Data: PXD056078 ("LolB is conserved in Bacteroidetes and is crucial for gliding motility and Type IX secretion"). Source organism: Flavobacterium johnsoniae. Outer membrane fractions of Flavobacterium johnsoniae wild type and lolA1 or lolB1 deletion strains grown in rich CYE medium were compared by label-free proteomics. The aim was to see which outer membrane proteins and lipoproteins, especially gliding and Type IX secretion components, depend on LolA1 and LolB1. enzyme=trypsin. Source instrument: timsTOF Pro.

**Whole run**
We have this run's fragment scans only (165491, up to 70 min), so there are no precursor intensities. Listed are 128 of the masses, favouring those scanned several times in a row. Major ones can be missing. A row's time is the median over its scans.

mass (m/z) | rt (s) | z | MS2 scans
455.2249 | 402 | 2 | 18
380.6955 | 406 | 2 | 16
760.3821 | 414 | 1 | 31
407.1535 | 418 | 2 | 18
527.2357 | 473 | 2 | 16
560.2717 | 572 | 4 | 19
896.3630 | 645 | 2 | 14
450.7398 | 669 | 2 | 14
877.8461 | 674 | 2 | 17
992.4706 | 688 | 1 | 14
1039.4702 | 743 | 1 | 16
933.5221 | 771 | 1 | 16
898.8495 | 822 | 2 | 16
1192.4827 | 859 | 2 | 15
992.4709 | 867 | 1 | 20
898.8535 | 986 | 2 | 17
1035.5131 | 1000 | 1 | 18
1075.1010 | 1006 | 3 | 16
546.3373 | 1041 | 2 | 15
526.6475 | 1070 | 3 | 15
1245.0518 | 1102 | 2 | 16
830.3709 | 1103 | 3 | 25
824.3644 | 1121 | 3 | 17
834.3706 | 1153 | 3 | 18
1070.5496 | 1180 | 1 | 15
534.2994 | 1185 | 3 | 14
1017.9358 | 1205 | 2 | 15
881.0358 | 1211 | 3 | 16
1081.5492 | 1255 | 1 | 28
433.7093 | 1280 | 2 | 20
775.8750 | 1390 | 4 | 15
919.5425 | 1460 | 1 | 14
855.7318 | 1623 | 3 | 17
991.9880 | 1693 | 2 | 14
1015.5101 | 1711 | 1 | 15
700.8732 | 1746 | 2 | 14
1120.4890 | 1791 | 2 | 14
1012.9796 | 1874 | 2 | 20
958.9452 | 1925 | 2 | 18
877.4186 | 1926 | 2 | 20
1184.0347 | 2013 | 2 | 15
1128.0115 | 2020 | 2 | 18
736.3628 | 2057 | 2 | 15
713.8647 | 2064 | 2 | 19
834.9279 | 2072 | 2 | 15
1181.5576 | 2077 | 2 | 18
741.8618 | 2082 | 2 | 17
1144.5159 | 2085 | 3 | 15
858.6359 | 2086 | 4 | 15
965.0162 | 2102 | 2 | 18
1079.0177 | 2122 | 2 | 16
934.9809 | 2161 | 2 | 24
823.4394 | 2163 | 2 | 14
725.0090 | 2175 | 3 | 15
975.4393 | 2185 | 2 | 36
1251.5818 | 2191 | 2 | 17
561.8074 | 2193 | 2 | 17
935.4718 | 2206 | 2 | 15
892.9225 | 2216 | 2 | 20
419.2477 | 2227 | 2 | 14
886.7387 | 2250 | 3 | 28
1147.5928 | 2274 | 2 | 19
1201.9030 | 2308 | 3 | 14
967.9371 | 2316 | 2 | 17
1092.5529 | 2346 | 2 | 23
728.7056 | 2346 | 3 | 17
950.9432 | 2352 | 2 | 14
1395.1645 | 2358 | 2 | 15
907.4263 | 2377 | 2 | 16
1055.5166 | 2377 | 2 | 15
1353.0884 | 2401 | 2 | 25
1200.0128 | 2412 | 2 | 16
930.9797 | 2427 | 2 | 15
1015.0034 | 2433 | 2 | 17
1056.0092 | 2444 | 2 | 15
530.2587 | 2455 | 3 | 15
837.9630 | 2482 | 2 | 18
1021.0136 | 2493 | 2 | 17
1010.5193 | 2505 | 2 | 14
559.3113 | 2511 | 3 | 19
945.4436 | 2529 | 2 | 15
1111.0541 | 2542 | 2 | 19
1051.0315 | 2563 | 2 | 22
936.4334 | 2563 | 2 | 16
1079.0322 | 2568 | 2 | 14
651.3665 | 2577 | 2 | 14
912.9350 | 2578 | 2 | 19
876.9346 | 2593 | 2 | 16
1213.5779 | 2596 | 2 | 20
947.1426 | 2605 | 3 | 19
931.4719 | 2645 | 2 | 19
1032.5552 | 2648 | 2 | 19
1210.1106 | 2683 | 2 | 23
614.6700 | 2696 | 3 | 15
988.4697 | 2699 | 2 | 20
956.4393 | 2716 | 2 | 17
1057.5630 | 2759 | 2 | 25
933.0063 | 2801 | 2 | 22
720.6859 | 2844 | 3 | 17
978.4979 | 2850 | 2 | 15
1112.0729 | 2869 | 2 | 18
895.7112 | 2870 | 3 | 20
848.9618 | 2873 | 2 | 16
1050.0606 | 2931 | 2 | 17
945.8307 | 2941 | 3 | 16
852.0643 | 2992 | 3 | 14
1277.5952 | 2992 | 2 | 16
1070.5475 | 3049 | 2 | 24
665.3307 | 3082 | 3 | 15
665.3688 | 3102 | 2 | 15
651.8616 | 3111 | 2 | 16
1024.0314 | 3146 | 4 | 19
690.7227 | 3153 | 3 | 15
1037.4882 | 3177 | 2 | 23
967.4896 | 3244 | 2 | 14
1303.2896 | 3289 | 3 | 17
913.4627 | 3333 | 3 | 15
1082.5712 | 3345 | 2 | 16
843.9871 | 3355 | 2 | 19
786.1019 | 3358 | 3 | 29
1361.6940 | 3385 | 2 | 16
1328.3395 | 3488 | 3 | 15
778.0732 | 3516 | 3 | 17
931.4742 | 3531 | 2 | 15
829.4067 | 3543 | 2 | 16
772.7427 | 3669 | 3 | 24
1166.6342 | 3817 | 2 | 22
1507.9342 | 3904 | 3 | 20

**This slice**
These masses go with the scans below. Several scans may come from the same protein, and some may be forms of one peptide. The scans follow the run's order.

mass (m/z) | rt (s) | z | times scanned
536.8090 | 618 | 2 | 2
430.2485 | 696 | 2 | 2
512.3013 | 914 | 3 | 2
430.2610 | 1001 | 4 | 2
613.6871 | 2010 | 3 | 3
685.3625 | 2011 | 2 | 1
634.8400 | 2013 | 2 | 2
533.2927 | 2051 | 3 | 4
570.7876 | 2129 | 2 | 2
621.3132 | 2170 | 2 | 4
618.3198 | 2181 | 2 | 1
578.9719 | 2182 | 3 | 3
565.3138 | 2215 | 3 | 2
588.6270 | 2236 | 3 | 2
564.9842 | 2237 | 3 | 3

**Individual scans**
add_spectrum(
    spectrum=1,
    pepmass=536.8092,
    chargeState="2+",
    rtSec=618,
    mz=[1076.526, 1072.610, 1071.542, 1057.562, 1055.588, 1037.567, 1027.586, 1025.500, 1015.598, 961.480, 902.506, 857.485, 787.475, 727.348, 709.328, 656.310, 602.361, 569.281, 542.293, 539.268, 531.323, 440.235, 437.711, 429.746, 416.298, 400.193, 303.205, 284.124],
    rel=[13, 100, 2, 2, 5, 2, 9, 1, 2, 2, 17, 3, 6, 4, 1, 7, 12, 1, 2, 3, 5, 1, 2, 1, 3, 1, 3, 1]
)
Peak labels: 416.298 (y3 +IKR) | 531.323 (y4 +D) | 602.361 (y5 +A) | 787.475 (y6 +K(+57.02)) | 902.506 (y7 +D) | 1015.598 (y8 +I) | 542.293 (b5) | 1072.610 (precursor)
Leading candidate: GIDK(+57.02)ADIKR (likely)

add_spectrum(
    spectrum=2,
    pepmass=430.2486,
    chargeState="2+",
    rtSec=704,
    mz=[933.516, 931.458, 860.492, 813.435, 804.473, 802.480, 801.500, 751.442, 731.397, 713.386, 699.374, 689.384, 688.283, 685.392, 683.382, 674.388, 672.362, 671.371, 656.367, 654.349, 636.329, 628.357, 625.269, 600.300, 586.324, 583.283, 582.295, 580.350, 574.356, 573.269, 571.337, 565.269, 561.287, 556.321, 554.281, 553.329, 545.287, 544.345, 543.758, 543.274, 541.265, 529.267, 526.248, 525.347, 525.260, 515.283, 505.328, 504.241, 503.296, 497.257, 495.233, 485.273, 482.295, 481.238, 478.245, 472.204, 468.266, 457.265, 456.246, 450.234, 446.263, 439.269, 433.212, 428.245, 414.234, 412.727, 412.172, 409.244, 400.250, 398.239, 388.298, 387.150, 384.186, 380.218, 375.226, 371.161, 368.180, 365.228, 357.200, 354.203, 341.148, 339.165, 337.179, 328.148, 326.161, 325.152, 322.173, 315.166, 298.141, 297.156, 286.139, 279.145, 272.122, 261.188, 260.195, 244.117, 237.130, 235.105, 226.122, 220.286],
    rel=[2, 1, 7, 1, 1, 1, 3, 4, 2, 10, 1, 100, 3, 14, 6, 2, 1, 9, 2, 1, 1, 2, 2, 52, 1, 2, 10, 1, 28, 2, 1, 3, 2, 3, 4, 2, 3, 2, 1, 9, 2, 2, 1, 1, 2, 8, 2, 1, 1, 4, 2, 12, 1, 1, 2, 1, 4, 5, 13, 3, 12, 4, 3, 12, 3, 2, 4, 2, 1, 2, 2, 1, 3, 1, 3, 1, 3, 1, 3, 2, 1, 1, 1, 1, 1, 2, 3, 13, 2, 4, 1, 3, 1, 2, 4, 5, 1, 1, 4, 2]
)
Peak labels: 260.195 (y2 +IK) | 375.226 (y3 +D) | 446.263 (y4 +A) | 574.356 (y5 +K) | 689.384 (y6 +D) | 802.480 (y7 +I) | 286.139 (b3 +GID) | 414.234 (b4 +K) | 485.273 (b5 +A) | 600.300 (b6 +D) | 713.386 (b7 +I) | 357.200 (b7(2+)) | 428.245 (y4-H2O) | 671.371 (y6-H2O) | 672.362 (y6-NH3) | 582.295 (b6-H2O) | 583.283 (b6-NH3) | 685.392 (a7) | 315.166 (int. DKA)
Leading candidate: GIDKADIK (confident)

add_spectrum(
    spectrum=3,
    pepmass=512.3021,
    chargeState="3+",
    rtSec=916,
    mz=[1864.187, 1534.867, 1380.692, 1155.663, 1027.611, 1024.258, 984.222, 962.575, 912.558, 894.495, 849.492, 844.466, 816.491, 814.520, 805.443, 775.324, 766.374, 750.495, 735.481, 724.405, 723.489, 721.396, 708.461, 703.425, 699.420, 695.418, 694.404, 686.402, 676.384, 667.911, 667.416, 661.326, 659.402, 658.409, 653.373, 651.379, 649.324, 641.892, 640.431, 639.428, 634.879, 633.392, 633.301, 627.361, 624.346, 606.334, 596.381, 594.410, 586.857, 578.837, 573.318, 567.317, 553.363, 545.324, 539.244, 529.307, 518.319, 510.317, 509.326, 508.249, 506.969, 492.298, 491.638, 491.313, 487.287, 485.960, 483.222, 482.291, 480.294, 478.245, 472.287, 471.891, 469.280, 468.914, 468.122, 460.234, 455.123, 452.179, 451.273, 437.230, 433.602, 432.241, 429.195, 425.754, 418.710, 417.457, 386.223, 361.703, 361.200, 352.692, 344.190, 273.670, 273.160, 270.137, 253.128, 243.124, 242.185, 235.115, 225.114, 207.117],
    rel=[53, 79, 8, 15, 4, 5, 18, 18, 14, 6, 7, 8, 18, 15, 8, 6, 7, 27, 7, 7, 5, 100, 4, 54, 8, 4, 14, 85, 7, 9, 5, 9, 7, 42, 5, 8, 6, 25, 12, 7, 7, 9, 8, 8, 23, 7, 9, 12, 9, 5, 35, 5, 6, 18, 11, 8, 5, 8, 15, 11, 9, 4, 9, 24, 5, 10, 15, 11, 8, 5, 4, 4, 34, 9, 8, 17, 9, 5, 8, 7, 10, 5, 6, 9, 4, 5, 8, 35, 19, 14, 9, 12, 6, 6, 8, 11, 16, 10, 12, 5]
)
Peak labels: 253.128 (y2 +PH) | 480.294 (y4 +VK) | 567.317 (y5 +S) | 624.346 (y6 +G) | 721.396 (y7 +P) | 361.200 (y7(2+)) | 849.492 (y8 +K) | 962.575 (y9 +I) | 460.234 (b4) | 573.318 (b5 +I) | 686.402 (b6 +I) | 641.892 (b12(2+)) | 606.334 (y6-H2O) | 352.692 (y7-NH3(2+)) | 750.495 (b7-CH4SO) | 432.241 (a4) | 545.324 (a5) | 658.409 (a6) | 469.280 (int. PGSVK)
Leading candidate: RGM(+15.99)VIIKPGSVKPH (confident)

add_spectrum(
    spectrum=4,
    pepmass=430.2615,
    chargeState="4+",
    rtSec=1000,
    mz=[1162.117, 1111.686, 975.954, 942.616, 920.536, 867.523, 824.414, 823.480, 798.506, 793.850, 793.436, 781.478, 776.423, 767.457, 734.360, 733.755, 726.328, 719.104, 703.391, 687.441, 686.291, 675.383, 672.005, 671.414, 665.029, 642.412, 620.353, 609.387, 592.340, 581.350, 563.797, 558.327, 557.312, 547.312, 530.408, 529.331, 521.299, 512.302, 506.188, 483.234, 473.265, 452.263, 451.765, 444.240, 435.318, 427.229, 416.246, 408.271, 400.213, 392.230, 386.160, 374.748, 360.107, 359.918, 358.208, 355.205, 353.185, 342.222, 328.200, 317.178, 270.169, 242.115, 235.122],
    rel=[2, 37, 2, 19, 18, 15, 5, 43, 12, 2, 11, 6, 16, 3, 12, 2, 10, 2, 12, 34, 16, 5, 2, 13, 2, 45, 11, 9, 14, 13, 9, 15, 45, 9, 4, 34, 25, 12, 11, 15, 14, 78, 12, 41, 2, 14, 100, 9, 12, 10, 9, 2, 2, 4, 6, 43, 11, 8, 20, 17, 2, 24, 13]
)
Peak labels: 355.205 (y3 +HAK) | 452.263 (y4 +P) | 823.480 (y8) | 920.536 (y9 +P) | 581.350 (y11(2+) +IK) | 687.441 (y13(2+) +VI) | 781.478 (y15(2+) +GM) | 444.240 (b4) | 557.312 (b5 +I) | 798.506 (b7 +IK) | 451.765 (y9-H2O(2+)) | 317.178 (a3) | 416.246 (a4) | 529.331 (a5) | 242.115 (int. PGS)
Leading candidate: RGMVIIKPGSVKPHAK (confident)

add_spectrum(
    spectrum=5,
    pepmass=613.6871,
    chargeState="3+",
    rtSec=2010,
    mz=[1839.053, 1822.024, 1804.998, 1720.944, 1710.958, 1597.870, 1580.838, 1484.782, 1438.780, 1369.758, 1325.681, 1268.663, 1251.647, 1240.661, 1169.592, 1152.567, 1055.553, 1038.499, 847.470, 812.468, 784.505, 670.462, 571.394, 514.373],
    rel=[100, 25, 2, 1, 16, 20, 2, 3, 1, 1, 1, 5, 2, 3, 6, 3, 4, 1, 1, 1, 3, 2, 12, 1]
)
Peak labels: 514.373 (y4) | 571.394 (y5 +G) | 670.462 (y6 +V) | 784.505 (y7 +N) | 1369.758 (y13) | 1484.782 (y14 +D) | 1597.870 (y15 +L) | 1710.958 (y16 +I) | 812.468 (b7) | 1055.553 (b10 +AGD) | 1169.592 (b11 +N) | 1268.663 (b12 +V) | 1325.681 (b13 +G) | 1438.780 (b14 +L) | 1580.838 (y15-NH3) | 847.470 (y16-NH3(2+)) | 1152.567 (b11-NH3) | 1251.647 (b12-NH3) | 1240.661 (a12) | 1839.053 (precursor)
Leading candidate: KILDRGEAGDNVGLLLR (confident)

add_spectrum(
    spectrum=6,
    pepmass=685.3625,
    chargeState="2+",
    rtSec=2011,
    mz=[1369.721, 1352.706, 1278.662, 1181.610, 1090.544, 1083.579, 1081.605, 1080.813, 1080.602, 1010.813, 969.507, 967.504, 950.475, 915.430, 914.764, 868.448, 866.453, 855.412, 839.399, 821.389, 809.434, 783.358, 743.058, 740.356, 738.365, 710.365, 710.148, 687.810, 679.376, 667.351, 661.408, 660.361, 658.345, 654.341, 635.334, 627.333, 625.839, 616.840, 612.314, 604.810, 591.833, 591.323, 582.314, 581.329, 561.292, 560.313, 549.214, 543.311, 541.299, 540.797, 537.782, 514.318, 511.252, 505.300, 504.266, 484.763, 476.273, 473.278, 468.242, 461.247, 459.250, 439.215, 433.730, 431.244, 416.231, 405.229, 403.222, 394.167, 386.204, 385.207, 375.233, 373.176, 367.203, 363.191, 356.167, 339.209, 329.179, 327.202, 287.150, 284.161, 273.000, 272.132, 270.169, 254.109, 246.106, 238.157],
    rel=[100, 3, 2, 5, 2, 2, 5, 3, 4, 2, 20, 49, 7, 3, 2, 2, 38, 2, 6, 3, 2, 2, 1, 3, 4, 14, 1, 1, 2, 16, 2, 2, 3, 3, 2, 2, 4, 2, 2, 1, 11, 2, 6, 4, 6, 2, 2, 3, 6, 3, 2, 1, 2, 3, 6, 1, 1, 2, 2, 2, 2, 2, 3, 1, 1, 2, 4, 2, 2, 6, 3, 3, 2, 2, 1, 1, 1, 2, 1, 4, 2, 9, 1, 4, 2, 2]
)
Peak labels: 581.329 (y4) | 710.365 (y5 +E) | 809.434 (y6 +V) | 866.453 (y7 +G) | 433.730 (y7(2+)) | 967.504 (y8 +T) | 1080.602 (y9 +I) | 540.797 (y9(2+)) | 591.323 (y10(2+) +T) | 403.222 (b4) | 504.266 (b5 +T) | 561.292 (b6 +G) | 660.361 (b7 +V) | 612.314 (b11(2+)) | 950.475 (y8-NH3) | 582.314 (y10-H2O(2+)) | 625.839 (y11-H2O(2+)) | 385.207 (b4-H2O) | 476.273 (a5) | 1369.721 (precursor) | 1081.605 (y9 iso1)
Leading candidate: TSTITGVEMFRK (confident)

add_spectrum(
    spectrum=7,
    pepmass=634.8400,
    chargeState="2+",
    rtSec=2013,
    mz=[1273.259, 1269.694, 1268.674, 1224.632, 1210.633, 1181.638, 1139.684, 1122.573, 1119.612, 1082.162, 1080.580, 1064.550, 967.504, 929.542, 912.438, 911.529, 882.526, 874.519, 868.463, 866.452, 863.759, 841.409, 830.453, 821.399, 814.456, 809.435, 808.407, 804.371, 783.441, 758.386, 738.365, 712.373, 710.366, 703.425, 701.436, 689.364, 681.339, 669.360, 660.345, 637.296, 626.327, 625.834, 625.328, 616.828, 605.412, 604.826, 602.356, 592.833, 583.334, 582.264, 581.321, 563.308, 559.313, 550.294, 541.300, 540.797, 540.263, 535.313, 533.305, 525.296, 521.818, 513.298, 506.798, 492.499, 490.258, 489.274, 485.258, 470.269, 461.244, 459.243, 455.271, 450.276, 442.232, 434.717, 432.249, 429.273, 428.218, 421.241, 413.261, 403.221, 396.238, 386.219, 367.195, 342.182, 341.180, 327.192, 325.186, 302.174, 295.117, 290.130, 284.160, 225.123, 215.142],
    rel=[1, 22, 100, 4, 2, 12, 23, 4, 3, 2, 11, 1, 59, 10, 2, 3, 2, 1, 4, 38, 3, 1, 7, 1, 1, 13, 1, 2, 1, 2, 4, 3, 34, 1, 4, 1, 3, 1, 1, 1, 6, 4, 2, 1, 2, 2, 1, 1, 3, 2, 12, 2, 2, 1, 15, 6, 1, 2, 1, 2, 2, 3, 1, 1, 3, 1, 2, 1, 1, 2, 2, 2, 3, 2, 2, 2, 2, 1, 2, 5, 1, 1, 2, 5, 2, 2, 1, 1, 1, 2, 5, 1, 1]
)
Relative to scan 6, this peptide measures about 101.04 Da lighter. Shared peaks include scan 6's y4, y5, y6, y7, y8, y9 and y9(2+). Shifted by that mass: that scan's b4 to 302.174 (b3 here), b5 to 403.221 (b4 here), b7 to 559.313 (b6 here).
Peak labels: 450.276 (y3 +FRK) | 581.321 (y4 +M) | 710.366 (y5 +E) | 809.435 (y6 +V) | 866.452 (y7 +G) | 967.504 (y8 +T) | 1080.580 (y9 +I) | 540.797 (y9(2+)) | 1181.638 (y10 +T) | 302.174 (b3 +STI) | 403.221 (b4 +T) | 559.313 (b6 +GV) | 1122.573 (b10) | 284.160 (b3-H2O) | 442.232 (b5-H2O) | 541.300 (b6-H2O) | 625.834 (precursor-H2O(2+)) | 626.327 (precursor-NH3(2+)) | 1268.674 (precursor)
Leading candidate: STITGVEMFRK (confident)

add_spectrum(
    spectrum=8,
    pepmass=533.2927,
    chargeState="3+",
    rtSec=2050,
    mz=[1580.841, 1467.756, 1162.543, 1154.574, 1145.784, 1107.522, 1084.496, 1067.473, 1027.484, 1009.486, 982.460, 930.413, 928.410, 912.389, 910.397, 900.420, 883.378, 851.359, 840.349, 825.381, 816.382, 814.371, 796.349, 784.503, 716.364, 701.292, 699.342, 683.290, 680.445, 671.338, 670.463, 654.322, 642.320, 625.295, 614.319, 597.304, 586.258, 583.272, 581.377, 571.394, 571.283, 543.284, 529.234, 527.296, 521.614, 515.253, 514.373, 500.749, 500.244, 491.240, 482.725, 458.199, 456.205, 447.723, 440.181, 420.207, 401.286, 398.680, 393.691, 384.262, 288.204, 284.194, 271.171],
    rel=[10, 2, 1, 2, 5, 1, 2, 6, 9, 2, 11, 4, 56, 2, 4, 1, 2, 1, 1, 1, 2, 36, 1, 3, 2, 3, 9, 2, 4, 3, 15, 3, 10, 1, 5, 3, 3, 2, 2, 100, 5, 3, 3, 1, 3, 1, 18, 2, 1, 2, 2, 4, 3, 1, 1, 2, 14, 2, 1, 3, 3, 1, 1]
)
Against scan 5, the neutral mass is about 241.18 Da lighter. Shared peaks include scan 5's y4, y5, y6 and y7. Shifted by that mass: that scan's b7 to 571.283 (b5 here), b10 to 814.371 (b8 here), b11 to 928.410 (b9 here), b12 to 1027.484 (b10 here), b13 to 1084.496 (b11 here).
Peak labels: 288.204 (y2 +LR) | 401.286 (y3 +L) | 514.373 (y4 +L) | 571.394 (y5 +G) | 670.463 (y6 +V) | 784.503 (y7 +N) | 571.283 (b5) | 642.320 (b6 +A) | 699.342 (b7 +G) | 814.371 (b8 +D) | 928.410 (b9 +N) | 1027.484 (b10 +V) | 1084.496 (b11 +G) | 384.262 (y3-NH3) | 1467.756 (y14-NH3) | 625.295 (b6-NH3) | 796.349 (b8-H2O) | 398.680 (b8-H2O(2+)) | 910.397 (b9-H2O) | 1009.486 (b10-H2O) | 1067.473 (b11-NH3) | 900.420 (a9) | 527.296 (precursor-H2O(3+)) | 458.199 (int. DRGE)
Leading candidate: LDRGEAGDNVGLLLR (confident)

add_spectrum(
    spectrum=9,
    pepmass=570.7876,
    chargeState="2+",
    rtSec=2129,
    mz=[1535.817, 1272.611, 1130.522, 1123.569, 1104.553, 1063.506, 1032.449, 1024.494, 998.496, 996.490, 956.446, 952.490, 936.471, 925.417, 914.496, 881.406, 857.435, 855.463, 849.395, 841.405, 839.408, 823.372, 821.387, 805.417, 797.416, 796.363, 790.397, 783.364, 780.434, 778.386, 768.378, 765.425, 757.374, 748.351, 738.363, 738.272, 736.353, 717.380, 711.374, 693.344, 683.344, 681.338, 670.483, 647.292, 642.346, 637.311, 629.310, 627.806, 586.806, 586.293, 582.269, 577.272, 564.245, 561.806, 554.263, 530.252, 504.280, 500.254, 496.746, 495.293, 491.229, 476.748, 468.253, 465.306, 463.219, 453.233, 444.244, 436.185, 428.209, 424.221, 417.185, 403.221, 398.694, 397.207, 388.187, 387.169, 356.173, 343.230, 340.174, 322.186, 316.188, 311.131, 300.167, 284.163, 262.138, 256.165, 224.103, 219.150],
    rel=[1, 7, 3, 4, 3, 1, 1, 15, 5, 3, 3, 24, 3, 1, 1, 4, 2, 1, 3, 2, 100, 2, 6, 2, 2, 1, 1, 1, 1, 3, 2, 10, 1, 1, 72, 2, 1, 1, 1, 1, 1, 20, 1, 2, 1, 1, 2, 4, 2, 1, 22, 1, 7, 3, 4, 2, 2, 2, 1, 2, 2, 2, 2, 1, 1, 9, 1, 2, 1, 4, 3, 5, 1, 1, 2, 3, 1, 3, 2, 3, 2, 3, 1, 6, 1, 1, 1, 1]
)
Compared with scan 7, the neutral mass is about 128.10 Da lighter. The peaks in common include that scan's b4. Moved by the same mass: that scan's y5 to 582.269 (y4 here), y6 to 681.338 (y5 here), y7 to 738.363 (y6 here), y8 to 839.408 (y7 here), y9 to 952.490 (y8 here).
Peak labels: 322.186 (y2 +FR) | 453.233 (y3 +M) | 582.269 (y4 +E) | 681.338 (y5 +V) | 738.363 (y6 +G) | 839.408 (y7 +T) | 952.490 (y8 +I) | 476.748 (y8(2+)) | 403.221 (b4) | 821.387 (y7-H2O) | 284.163 (b3-H2O) | 316.188 (int. TIT)
Leading candidate: STITGVEMFR (confident)

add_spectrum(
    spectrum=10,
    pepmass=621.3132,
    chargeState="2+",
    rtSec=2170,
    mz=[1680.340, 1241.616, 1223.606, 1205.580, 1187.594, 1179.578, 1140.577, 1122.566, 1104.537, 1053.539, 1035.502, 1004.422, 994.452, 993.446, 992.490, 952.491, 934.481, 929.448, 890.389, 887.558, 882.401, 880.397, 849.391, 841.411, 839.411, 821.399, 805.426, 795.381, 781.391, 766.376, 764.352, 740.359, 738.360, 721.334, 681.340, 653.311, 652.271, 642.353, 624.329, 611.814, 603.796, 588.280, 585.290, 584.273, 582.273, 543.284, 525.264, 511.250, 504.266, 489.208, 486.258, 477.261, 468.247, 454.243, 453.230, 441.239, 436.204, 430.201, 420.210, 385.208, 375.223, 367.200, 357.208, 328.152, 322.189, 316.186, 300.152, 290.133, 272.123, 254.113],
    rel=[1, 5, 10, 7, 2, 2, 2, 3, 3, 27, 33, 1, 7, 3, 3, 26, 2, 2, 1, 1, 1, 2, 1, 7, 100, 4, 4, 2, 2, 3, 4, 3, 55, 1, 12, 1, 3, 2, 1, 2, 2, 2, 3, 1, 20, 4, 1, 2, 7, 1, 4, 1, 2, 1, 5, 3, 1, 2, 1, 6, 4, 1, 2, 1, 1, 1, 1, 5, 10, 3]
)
Compared with scan 9, the neutral mass is about 101.05 Da heavier. Recurring here: scan 9's y2, y3, y4, y5, y6, y7 and y8. Moved by the same mass: scan 9's b4 to 504.266 (b5 here).
Peak labels: 322.189 (y2 +FR) | 453.230 (y3 +M) | 582.273 (y4 +E) | 681.340 (y5 +V) | 738.360 (y6 +G) | 839.411 (y7 +T) | 420.210 (y7(2+)) | 952.491 (y8 +I) | 1053.539 (y9 +T) | 1140.577 (y10 +S) | 290.133 (b3 +TST) | 504.266 (b5 +IT) | 436.204 (y3-NH3) | 721.334 (y6-NH3) | 821.399 (y7-H2O) | 934.481 (y8-H2O) | 1122.566 (y10-H2O) | 272.123 (b3-H2O) | 385.208 (b4-H2O) | 486.258 (b5-H2O) | 543.284 (b6-H2O) | 642.353 (b7-H2O) | 1241.616 (precursor) | 316.186 (int. TIT)
Leading candidate: TSTITGVEMFR (confident)

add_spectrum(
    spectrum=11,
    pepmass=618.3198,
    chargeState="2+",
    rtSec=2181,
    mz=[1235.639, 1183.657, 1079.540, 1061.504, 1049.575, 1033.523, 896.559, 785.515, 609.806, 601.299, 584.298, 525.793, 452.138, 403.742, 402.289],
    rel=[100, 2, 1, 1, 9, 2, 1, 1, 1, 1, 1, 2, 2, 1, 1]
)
Peak labels: 1049.575 (y10) | 452.138 (b5) | 1061.504 (b11) | 1033.523 (a11) | 609.806 (precursor-NH3(2+)) | 1235.639 (precursor)
Leading candidate: GEAGDNVGLLLR, carrying a sodium ion in place of a proton (+21.982 Da) at an undetermined site (possible)

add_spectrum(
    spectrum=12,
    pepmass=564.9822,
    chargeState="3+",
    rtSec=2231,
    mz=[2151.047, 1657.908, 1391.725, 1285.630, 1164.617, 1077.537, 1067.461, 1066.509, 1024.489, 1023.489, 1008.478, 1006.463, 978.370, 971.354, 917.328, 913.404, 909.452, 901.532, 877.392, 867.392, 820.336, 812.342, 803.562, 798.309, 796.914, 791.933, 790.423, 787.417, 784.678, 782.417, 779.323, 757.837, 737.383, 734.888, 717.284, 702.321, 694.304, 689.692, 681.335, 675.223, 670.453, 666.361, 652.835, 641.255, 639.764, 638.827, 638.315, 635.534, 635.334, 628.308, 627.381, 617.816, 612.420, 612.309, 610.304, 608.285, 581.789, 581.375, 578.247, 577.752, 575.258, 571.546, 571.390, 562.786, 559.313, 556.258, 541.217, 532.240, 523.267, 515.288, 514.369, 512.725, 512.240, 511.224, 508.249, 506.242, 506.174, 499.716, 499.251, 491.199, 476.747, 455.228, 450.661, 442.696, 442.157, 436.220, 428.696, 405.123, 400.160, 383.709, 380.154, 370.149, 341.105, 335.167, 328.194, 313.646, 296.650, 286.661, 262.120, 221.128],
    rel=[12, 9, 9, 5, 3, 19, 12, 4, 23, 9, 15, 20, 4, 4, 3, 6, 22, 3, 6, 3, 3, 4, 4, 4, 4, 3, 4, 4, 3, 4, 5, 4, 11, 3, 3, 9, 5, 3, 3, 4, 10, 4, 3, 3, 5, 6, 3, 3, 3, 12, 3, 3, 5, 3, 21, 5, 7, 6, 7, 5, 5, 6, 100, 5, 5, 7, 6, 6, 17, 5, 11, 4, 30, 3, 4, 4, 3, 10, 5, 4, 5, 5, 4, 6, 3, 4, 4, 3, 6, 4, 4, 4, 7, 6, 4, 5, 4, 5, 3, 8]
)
Peak labels: 514.369 (y4) | 571.390 (y5 +G) | 670.453 (y6 +V) | 790.423 (y15(2+)) | 666.361 (b6) | 737.383 (b7 +A) | 909.452 (b9 +GD) | 455.228 (b9(2+)) | 1023.489 (b10 +N) | 512.240 (b10(2+)) | 1006.463 (b10-NH3) | 581.789 (b12-NH3(2+)) | 638.315 (b13-NH3(2+)) | 559.313 (precursor-NH3(3+))
Leading candidate: ILD(-18.01)RGEAGDNVGLLLR (unlikely); alternatively ILDRGE(-18.01)AGDNVGLLLR (unlikely)

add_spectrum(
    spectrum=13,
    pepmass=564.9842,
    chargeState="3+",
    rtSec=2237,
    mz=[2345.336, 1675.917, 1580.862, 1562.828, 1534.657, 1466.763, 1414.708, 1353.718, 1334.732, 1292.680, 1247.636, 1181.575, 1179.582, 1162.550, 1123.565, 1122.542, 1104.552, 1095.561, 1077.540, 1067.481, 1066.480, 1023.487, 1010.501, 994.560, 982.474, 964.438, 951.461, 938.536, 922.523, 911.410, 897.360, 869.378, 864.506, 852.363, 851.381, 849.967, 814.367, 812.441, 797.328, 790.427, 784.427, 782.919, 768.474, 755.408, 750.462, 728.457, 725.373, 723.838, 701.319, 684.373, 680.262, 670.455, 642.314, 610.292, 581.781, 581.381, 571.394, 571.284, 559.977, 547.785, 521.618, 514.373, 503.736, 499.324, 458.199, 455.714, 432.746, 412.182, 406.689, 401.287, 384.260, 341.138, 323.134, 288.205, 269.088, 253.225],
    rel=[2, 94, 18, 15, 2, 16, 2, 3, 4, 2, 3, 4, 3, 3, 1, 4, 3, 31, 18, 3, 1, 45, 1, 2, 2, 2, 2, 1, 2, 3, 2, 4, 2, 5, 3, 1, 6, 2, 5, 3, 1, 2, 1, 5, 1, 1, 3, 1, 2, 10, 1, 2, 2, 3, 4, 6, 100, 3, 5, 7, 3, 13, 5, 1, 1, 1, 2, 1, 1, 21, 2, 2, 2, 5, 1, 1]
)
Against scan 8, the neutral mass is about 95.07 Da heavier. The peaks in common include scan 8's y2, y3, y4, y5 and y6. Moved by the same mass: that scan's b9 to 1023.487 (b10 here), b10 to 1122.542 (b11 here), b11 to 1179.582 (b12 here).
Peak labels: 288.205 (y2 +LR) | 401.287 (y3 +L) | 514.373 (y4 +L) | 571.394 (y5 +G) | 670.455 (y6 +V) | 938.536 (y9 +GD(-18.01)N) | 1466.763 (y14) | 790.427 (y15(2+) +L) | 684.373 (b6) | 755.408 (b7 +A) | 812.441 (b8 +G) | 1023.487 (b10 +D(-18.01)N) | 1122.542 (b11 +V) | 1179.582 (b12 +G) | 1292.680 (b13 +L) | 384.260 (y3-NH3) | 864.506 (y8-NH3) | 432.746 (y8-NH3(2+)) | 1334.732 (y13-NH3) | 725.373 (y14-NH3(2+)) | 1562.828 (y15-NH3) | 503.736 (b10-NH3(2+)) | 1104.552 (b11-H2O) | 1162.550 (b12-NH3) | 581.781 (b12-NH3(2+)) | 269.088 (int. GD(-18.01)N) | 458.199 (int. DRGE)
Leading candidate: ILDRGEAGD(-18.01)NVGLLLR (probable)

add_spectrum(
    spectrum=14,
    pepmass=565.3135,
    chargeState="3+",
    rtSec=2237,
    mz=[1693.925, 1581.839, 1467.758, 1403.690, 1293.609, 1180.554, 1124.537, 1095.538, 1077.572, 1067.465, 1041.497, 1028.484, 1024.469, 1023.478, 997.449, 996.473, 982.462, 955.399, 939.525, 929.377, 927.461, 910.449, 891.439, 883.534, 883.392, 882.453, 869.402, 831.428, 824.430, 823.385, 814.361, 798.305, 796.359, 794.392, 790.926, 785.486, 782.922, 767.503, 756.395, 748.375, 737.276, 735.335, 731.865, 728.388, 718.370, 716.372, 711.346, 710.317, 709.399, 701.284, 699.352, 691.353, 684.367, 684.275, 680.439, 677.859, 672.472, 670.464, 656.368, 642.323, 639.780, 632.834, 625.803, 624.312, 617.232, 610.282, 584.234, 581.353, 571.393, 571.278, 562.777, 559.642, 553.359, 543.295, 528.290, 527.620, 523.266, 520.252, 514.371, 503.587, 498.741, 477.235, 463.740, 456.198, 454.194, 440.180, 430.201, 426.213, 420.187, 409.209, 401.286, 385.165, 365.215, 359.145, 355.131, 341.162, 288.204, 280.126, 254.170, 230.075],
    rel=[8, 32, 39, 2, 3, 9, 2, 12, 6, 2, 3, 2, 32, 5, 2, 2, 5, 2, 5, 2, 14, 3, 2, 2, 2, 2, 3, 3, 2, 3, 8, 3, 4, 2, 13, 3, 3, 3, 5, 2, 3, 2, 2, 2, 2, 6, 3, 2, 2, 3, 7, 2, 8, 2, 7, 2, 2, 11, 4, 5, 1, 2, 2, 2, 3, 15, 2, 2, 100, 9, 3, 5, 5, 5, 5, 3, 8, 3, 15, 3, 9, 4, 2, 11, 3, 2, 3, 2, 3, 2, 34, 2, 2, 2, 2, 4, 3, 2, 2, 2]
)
Compared with scan 13, the neutral mass is about 0.99 Da heavier. The peaks in common include that scan's b6, y2, y3, y4, y5 and y6. Moved by the same mass, divided by the ion's charge: scan 13's b10 to 1024.469, b12 to 1180.554, y9 to 939.525, y14 to 1467.758, y15(2+) to 790.926.
Peak labels: 288.204 (y2 +LR) | 401.286 (y3 +L) | 514.371 (y4 +L) | 571.393 (y5 +G) | 670.464 (y6 +V) | 939.525 (y9 +GDN(-17.03)) | 1467.758 (y14) | 790.926 (y15(2+) +L) | 527.620 (y15(3+)) | 684.367 (b6) | 927.461 (b9 +AGD) | 1024.469 (b10 +N(-17.03)) | 1180.554 (b12 +VG) | 656.368 (a6) | 996.473 (a10) | 559.642 (precursor-NH3(3+)) | 1693.925 (precursor)
Leading candidate: ILDRGEAGDN(-17.03)VGLLLR (likely)

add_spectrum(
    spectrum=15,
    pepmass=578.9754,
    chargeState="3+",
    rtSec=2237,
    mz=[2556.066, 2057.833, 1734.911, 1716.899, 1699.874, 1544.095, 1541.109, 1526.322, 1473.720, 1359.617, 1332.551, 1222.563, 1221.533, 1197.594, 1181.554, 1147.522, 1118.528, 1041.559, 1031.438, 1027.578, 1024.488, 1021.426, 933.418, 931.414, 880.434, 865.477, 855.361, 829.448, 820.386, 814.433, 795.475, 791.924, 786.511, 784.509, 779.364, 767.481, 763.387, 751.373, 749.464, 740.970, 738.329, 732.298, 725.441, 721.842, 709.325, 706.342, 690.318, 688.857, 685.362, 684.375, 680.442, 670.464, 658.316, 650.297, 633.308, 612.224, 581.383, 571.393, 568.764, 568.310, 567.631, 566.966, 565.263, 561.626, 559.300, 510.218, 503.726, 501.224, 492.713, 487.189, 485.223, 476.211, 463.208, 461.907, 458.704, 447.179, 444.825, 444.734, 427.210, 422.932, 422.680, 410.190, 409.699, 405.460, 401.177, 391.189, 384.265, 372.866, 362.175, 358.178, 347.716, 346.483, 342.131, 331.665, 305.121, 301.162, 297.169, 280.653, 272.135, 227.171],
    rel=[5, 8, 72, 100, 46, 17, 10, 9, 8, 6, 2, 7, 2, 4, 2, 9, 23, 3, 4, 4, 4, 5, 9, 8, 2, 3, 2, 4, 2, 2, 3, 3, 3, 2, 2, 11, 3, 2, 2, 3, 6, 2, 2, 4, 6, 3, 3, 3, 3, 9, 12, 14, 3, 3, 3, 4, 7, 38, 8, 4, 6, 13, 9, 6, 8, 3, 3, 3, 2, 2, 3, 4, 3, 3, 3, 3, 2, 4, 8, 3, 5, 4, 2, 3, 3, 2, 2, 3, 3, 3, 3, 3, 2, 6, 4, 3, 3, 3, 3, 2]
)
Peak labels: 571.393 (y5) | 670.464 (y6 +V) | 784.509 (y7 +N) | 1027.578 (y10 +AGD) | 227.171 (b2 +IL) | 779.364 (b7) | 476.211 (b9(2+) +GD) | 1221.533 (b12 +NVG) | 384.265 (y3-NH3) | 767.481 (y7-NH3) | 690.318 (b6-H2O) | 410.190 (b8-NH3(2+)) | 933.418 (b9-H2O) | 751.373 (a7) | 1734.911 (precursor)
Leading candidate: ILDRGEAGDNVGLLLR, carrying an aluminium ion in place of three protons (+23.958 Da) at an undetermined site (possible)

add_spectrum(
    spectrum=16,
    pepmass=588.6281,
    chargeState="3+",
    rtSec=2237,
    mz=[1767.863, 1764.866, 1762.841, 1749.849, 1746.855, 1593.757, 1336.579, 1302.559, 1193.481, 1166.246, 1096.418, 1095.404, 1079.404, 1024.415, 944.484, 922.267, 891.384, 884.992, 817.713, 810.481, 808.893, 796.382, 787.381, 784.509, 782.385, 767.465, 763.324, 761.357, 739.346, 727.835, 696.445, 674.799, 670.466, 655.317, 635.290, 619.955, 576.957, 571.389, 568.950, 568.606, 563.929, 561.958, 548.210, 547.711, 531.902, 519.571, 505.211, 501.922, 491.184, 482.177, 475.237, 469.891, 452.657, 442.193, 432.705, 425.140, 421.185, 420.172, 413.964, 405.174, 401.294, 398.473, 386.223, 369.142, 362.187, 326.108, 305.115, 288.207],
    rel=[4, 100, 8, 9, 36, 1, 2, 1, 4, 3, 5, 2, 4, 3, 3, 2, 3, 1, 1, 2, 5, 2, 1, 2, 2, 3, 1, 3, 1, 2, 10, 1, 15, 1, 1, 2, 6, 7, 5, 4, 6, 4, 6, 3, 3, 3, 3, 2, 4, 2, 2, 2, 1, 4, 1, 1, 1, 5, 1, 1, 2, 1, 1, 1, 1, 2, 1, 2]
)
Peak labels: 288.207 (y2 +LR) | 401.294 (y3 +L) | 571.389 (y5 +GL) | 670.466 (y6 +V) | 784.509 (y7 +N) | 369.142 (b6(2+)) | 547.711 (b10(2+)) | 1193.481 (b11 +V) | 767.465 (y7-NH3) | 482.177 (b9-NH3(2+))
Leading candidate: ILDRGEAGDNVGLLLR, carrying an iron(III) ion in place of three protons (+52.911 Da) at an undetermined site (possible)

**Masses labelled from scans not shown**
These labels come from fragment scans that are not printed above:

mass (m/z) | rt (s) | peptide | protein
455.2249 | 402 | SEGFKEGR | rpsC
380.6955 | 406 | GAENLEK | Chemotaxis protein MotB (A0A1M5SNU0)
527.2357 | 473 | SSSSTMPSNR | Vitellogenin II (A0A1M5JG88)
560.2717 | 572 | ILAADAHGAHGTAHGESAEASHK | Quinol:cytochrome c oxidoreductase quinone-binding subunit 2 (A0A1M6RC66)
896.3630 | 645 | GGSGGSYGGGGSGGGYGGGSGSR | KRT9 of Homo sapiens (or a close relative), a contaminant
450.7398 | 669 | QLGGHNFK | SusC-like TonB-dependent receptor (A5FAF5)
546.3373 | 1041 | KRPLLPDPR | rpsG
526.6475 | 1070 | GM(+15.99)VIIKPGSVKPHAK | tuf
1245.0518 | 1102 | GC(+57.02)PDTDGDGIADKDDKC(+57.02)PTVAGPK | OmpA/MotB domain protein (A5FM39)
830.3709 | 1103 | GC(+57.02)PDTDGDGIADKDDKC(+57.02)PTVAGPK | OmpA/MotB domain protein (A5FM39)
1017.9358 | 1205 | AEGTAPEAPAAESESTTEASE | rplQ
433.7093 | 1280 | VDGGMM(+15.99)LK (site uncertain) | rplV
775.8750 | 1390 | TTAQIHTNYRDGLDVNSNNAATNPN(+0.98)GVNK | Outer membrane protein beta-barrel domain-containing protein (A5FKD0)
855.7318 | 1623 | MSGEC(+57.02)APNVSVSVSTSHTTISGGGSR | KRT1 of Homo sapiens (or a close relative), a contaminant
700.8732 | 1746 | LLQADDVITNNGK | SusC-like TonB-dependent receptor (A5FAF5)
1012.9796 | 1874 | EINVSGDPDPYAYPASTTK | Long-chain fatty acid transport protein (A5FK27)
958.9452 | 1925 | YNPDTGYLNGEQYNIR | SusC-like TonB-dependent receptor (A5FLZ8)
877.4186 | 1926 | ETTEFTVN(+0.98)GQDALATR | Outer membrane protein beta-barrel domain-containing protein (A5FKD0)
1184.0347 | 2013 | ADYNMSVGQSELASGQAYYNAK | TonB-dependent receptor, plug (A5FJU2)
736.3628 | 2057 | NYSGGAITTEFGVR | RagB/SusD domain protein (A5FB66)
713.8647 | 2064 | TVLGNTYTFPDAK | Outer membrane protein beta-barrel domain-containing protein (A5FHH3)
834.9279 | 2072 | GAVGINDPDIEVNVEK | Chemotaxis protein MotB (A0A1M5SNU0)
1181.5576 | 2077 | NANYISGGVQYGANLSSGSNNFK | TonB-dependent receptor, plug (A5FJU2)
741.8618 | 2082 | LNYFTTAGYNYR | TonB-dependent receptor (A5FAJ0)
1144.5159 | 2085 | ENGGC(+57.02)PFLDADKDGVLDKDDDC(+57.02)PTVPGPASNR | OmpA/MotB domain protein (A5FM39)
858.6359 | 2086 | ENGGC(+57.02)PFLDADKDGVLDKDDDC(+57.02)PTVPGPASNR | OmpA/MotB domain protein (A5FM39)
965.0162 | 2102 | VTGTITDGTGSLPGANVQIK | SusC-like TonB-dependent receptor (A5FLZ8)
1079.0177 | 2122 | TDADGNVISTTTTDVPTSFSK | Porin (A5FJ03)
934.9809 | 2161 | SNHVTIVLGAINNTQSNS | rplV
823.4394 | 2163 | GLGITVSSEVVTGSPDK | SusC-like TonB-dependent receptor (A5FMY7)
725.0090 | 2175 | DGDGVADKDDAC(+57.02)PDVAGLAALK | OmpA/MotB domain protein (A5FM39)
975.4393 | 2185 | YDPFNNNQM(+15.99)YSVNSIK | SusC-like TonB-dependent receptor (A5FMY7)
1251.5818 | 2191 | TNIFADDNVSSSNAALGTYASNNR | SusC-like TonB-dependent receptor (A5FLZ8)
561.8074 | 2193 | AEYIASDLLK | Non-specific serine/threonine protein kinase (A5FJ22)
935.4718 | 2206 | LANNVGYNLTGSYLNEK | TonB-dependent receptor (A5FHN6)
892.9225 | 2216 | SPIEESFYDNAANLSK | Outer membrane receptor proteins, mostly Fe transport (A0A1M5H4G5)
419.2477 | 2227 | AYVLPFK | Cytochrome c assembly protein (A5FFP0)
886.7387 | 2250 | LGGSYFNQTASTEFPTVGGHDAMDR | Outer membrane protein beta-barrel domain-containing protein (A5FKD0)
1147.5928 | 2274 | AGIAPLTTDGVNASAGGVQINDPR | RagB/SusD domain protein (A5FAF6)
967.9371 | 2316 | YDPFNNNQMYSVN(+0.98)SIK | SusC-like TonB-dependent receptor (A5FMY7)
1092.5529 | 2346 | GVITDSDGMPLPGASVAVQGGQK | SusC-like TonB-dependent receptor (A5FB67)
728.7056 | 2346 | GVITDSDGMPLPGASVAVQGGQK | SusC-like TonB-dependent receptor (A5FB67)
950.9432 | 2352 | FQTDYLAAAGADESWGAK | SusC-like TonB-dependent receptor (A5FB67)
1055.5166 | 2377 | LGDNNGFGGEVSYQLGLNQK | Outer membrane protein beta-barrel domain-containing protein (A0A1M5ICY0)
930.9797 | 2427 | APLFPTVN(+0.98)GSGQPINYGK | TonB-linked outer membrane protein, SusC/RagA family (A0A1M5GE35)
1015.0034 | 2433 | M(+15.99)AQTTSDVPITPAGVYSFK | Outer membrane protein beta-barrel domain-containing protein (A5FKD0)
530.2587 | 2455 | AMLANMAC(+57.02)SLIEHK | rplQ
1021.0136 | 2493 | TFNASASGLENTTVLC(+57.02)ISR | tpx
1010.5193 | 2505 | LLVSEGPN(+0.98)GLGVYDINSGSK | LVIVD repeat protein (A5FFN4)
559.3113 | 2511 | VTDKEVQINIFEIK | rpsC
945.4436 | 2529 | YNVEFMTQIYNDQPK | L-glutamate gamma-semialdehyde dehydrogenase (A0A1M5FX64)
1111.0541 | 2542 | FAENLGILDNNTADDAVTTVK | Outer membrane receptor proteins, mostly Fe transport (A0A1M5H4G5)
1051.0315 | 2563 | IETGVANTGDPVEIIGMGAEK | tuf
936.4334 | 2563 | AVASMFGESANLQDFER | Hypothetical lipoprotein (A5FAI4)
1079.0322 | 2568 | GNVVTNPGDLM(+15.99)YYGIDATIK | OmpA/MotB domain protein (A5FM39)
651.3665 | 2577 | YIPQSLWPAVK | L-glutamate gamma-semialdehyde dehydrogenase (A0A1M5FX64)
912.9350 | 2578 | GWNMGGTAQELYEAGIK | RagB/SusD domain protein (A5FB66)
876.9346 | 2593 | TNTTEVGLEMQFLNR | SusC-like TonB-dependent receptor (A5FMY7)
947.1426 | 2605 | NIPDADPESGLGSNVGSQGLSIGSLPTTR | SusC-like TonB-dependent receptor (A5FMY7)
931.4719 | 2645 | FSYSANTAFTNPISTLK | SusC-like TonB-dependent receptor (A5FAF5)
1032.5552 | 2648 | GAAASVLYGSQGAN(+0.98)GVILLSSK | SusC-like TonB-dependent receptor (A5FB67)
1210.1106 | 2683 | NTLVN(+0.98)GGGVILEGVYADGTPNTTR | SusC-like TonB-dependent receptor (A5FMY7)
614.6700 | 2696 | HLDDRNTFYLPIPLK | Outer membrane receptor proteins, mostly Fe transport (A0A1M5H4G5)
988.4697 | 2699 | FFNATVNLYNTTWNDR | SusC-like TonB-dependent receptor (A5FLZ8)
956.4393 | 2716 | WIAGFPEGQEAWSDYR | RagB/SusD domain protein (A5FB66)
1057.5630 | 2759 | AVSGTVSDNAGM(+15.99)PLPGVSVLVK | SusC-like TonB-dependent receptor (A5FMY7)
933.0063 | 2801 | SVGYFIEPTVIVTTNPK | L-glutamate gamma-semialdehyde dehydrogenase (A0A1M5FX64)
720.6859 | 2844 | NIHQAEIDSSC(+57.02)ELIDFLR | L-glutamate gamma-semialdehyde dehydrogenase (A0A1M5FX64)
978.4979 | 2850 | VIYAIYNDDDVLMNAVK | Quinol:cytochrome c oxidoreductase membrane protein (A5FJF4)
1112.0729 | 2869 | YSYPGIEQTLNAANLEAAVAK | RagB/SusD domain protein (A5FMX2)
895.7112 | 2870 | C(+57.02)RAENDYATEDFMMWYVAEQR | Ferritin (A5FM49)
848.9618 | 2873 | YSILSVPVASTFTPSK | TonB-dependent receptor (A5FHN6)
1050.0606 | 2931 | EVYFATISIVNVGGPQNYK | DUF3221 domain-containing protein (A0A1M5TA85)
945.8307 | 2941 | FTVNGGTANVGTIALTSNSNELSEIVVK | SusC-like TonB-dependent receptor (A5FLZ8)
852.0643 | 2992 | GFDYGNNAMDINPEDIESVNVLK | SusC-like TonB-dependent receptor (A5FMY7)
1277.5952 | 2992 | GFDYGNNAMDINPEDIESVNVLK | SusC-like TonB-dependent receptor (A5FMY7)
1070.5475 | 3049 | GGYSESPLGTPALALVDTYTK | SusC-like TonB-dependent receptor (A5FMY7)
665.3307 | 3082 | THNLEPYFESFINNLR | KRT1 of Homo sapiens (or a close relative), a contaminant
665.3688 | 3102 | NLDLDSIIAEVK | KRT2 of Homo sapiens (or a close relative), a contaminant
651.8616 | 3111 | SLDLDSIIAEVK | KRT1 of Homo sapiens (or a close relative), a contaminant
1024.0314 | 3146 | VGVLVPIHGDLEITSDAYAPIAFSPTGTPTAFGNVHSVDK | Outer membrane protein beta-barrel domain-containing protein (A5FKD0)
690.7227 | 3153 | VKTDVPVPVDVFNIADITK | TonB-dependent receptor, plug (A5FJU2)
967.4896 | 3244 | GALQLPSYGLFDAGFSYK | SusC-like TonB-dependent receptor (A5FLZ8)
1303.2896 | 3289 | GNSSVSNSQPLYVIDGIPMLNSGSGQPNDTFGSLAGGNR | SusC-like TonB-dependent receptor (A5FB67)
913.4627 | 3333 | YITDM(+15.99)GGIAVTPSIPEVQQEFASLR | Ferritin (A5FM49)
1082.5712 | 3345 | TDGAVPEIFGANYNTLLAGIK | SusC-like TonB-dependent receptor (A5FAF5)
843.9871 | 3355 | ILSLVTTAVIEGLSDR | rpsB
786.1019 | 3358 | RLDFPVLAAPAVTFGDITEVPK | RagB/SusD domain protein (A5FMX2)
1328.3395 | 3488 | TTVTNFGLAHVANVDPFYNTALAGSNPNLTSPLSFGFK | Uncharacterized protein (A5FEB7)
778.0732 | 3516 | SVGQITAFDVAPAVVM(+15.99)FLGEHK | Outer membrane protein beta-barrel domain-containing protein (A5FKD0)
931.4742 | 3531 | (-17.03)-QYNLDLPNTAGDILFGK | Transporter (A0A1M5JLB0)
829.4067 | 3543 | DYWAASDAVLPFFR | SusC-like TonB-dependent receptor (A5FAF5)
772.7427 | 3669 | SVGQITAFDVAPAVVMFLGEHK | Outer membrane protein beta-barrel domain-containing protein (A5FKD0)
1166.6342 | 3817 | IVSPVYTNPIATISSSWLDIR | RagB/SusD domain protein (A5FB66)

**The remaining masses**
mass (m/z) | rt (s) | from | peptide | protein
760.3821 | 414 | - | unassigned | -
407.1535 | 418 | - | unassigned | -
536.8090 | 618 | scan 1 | GIDK(+57.02)ADIKR (uncertain) | tuf, if the peptide is right
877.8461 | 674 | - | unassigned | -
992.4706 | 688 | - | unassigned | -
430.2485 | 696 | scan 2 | GIDKADIK | tuf
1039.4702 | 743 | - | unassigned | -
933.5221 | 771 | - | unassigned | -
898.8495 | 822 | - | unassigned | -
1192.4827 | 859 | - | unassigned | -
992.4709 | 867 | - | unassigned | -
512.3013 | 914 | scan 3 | RGM(+15.99)VIIKPGSVKPH | tuf
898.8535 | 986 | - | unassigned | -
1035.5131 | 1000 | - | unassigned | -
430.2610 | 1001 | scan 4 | RGMVIIKPGSVKPHAK | tuf
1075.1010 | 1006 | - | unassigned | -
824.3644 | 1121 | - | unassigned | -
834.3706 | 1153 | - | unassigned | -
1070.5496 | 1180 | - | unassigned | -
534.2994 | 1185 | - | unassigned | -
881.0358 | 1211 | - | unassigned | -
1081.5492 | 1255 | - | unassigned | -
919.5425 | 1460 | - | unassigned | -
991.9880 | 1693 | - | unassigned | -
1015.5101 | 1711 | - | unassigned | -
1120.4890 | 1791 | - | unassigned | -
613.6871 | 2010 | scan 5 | KILDRGEAGDNVGLLLR | tuf
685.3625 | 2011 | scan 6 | TSTITGVEMFRK | tuf
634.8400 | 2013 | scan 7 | STITGVEMFRK | tuf
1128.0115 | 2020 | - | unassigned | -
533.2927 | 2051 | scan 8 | LDRGEAGDNVGLLLR | tuf
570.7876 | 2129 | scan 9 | STITGVEMFR | tuf
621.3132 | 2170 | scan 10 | TSTITGVEMFR | tuf
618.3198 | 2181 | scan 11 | GEAGDNVGLLLR with a sodium ion in place of a proton (+21.982 Da) (unlocalised) (only a guess) | tuf, if the peptide is right
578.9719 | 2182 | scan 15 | ILDRGEAGDNVGLLLR with an aluminium ion in place of three protons (+23.958 Da); the site is not settled (only a guess) | tuf, if the peptide is right
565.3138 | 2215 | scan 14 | ILDRGEAGDN(-17.03)VGLLLR (uncertain) | tuf, if the peptide is right
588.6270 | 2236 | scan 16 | ILDRGEAGDNVGLLLR with an iron(III) ion in place of three protons (+52.911 Da) (unlocalised) (only a guess) | tuf, if the peptide is right
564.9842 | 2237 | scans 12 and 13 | ILDRGEAGD(-18.01)NVGLLLR | tuf
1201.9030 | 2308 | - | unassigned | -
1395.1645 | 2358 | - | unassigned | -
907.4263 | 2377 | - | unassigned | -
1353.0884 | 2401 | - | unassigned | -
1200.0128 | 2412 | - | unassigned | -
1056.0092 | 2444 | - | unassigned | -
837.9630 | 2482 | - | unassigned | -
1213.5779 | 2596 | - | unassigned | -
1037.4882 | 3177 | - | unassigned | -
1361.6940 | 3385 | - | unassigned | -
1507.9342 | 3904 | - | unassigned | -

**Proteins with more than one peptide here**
- Scans 2, 3, 4, 5, 6, 7, 8, 9, 10 and 13: 10 peptides of Elongation factor Tu (tuf, A5FIJ9). These scans cover residues 254-305 of its 395 residues. Scans 1, 11, 12, 14, 15 and 16 may belong here too.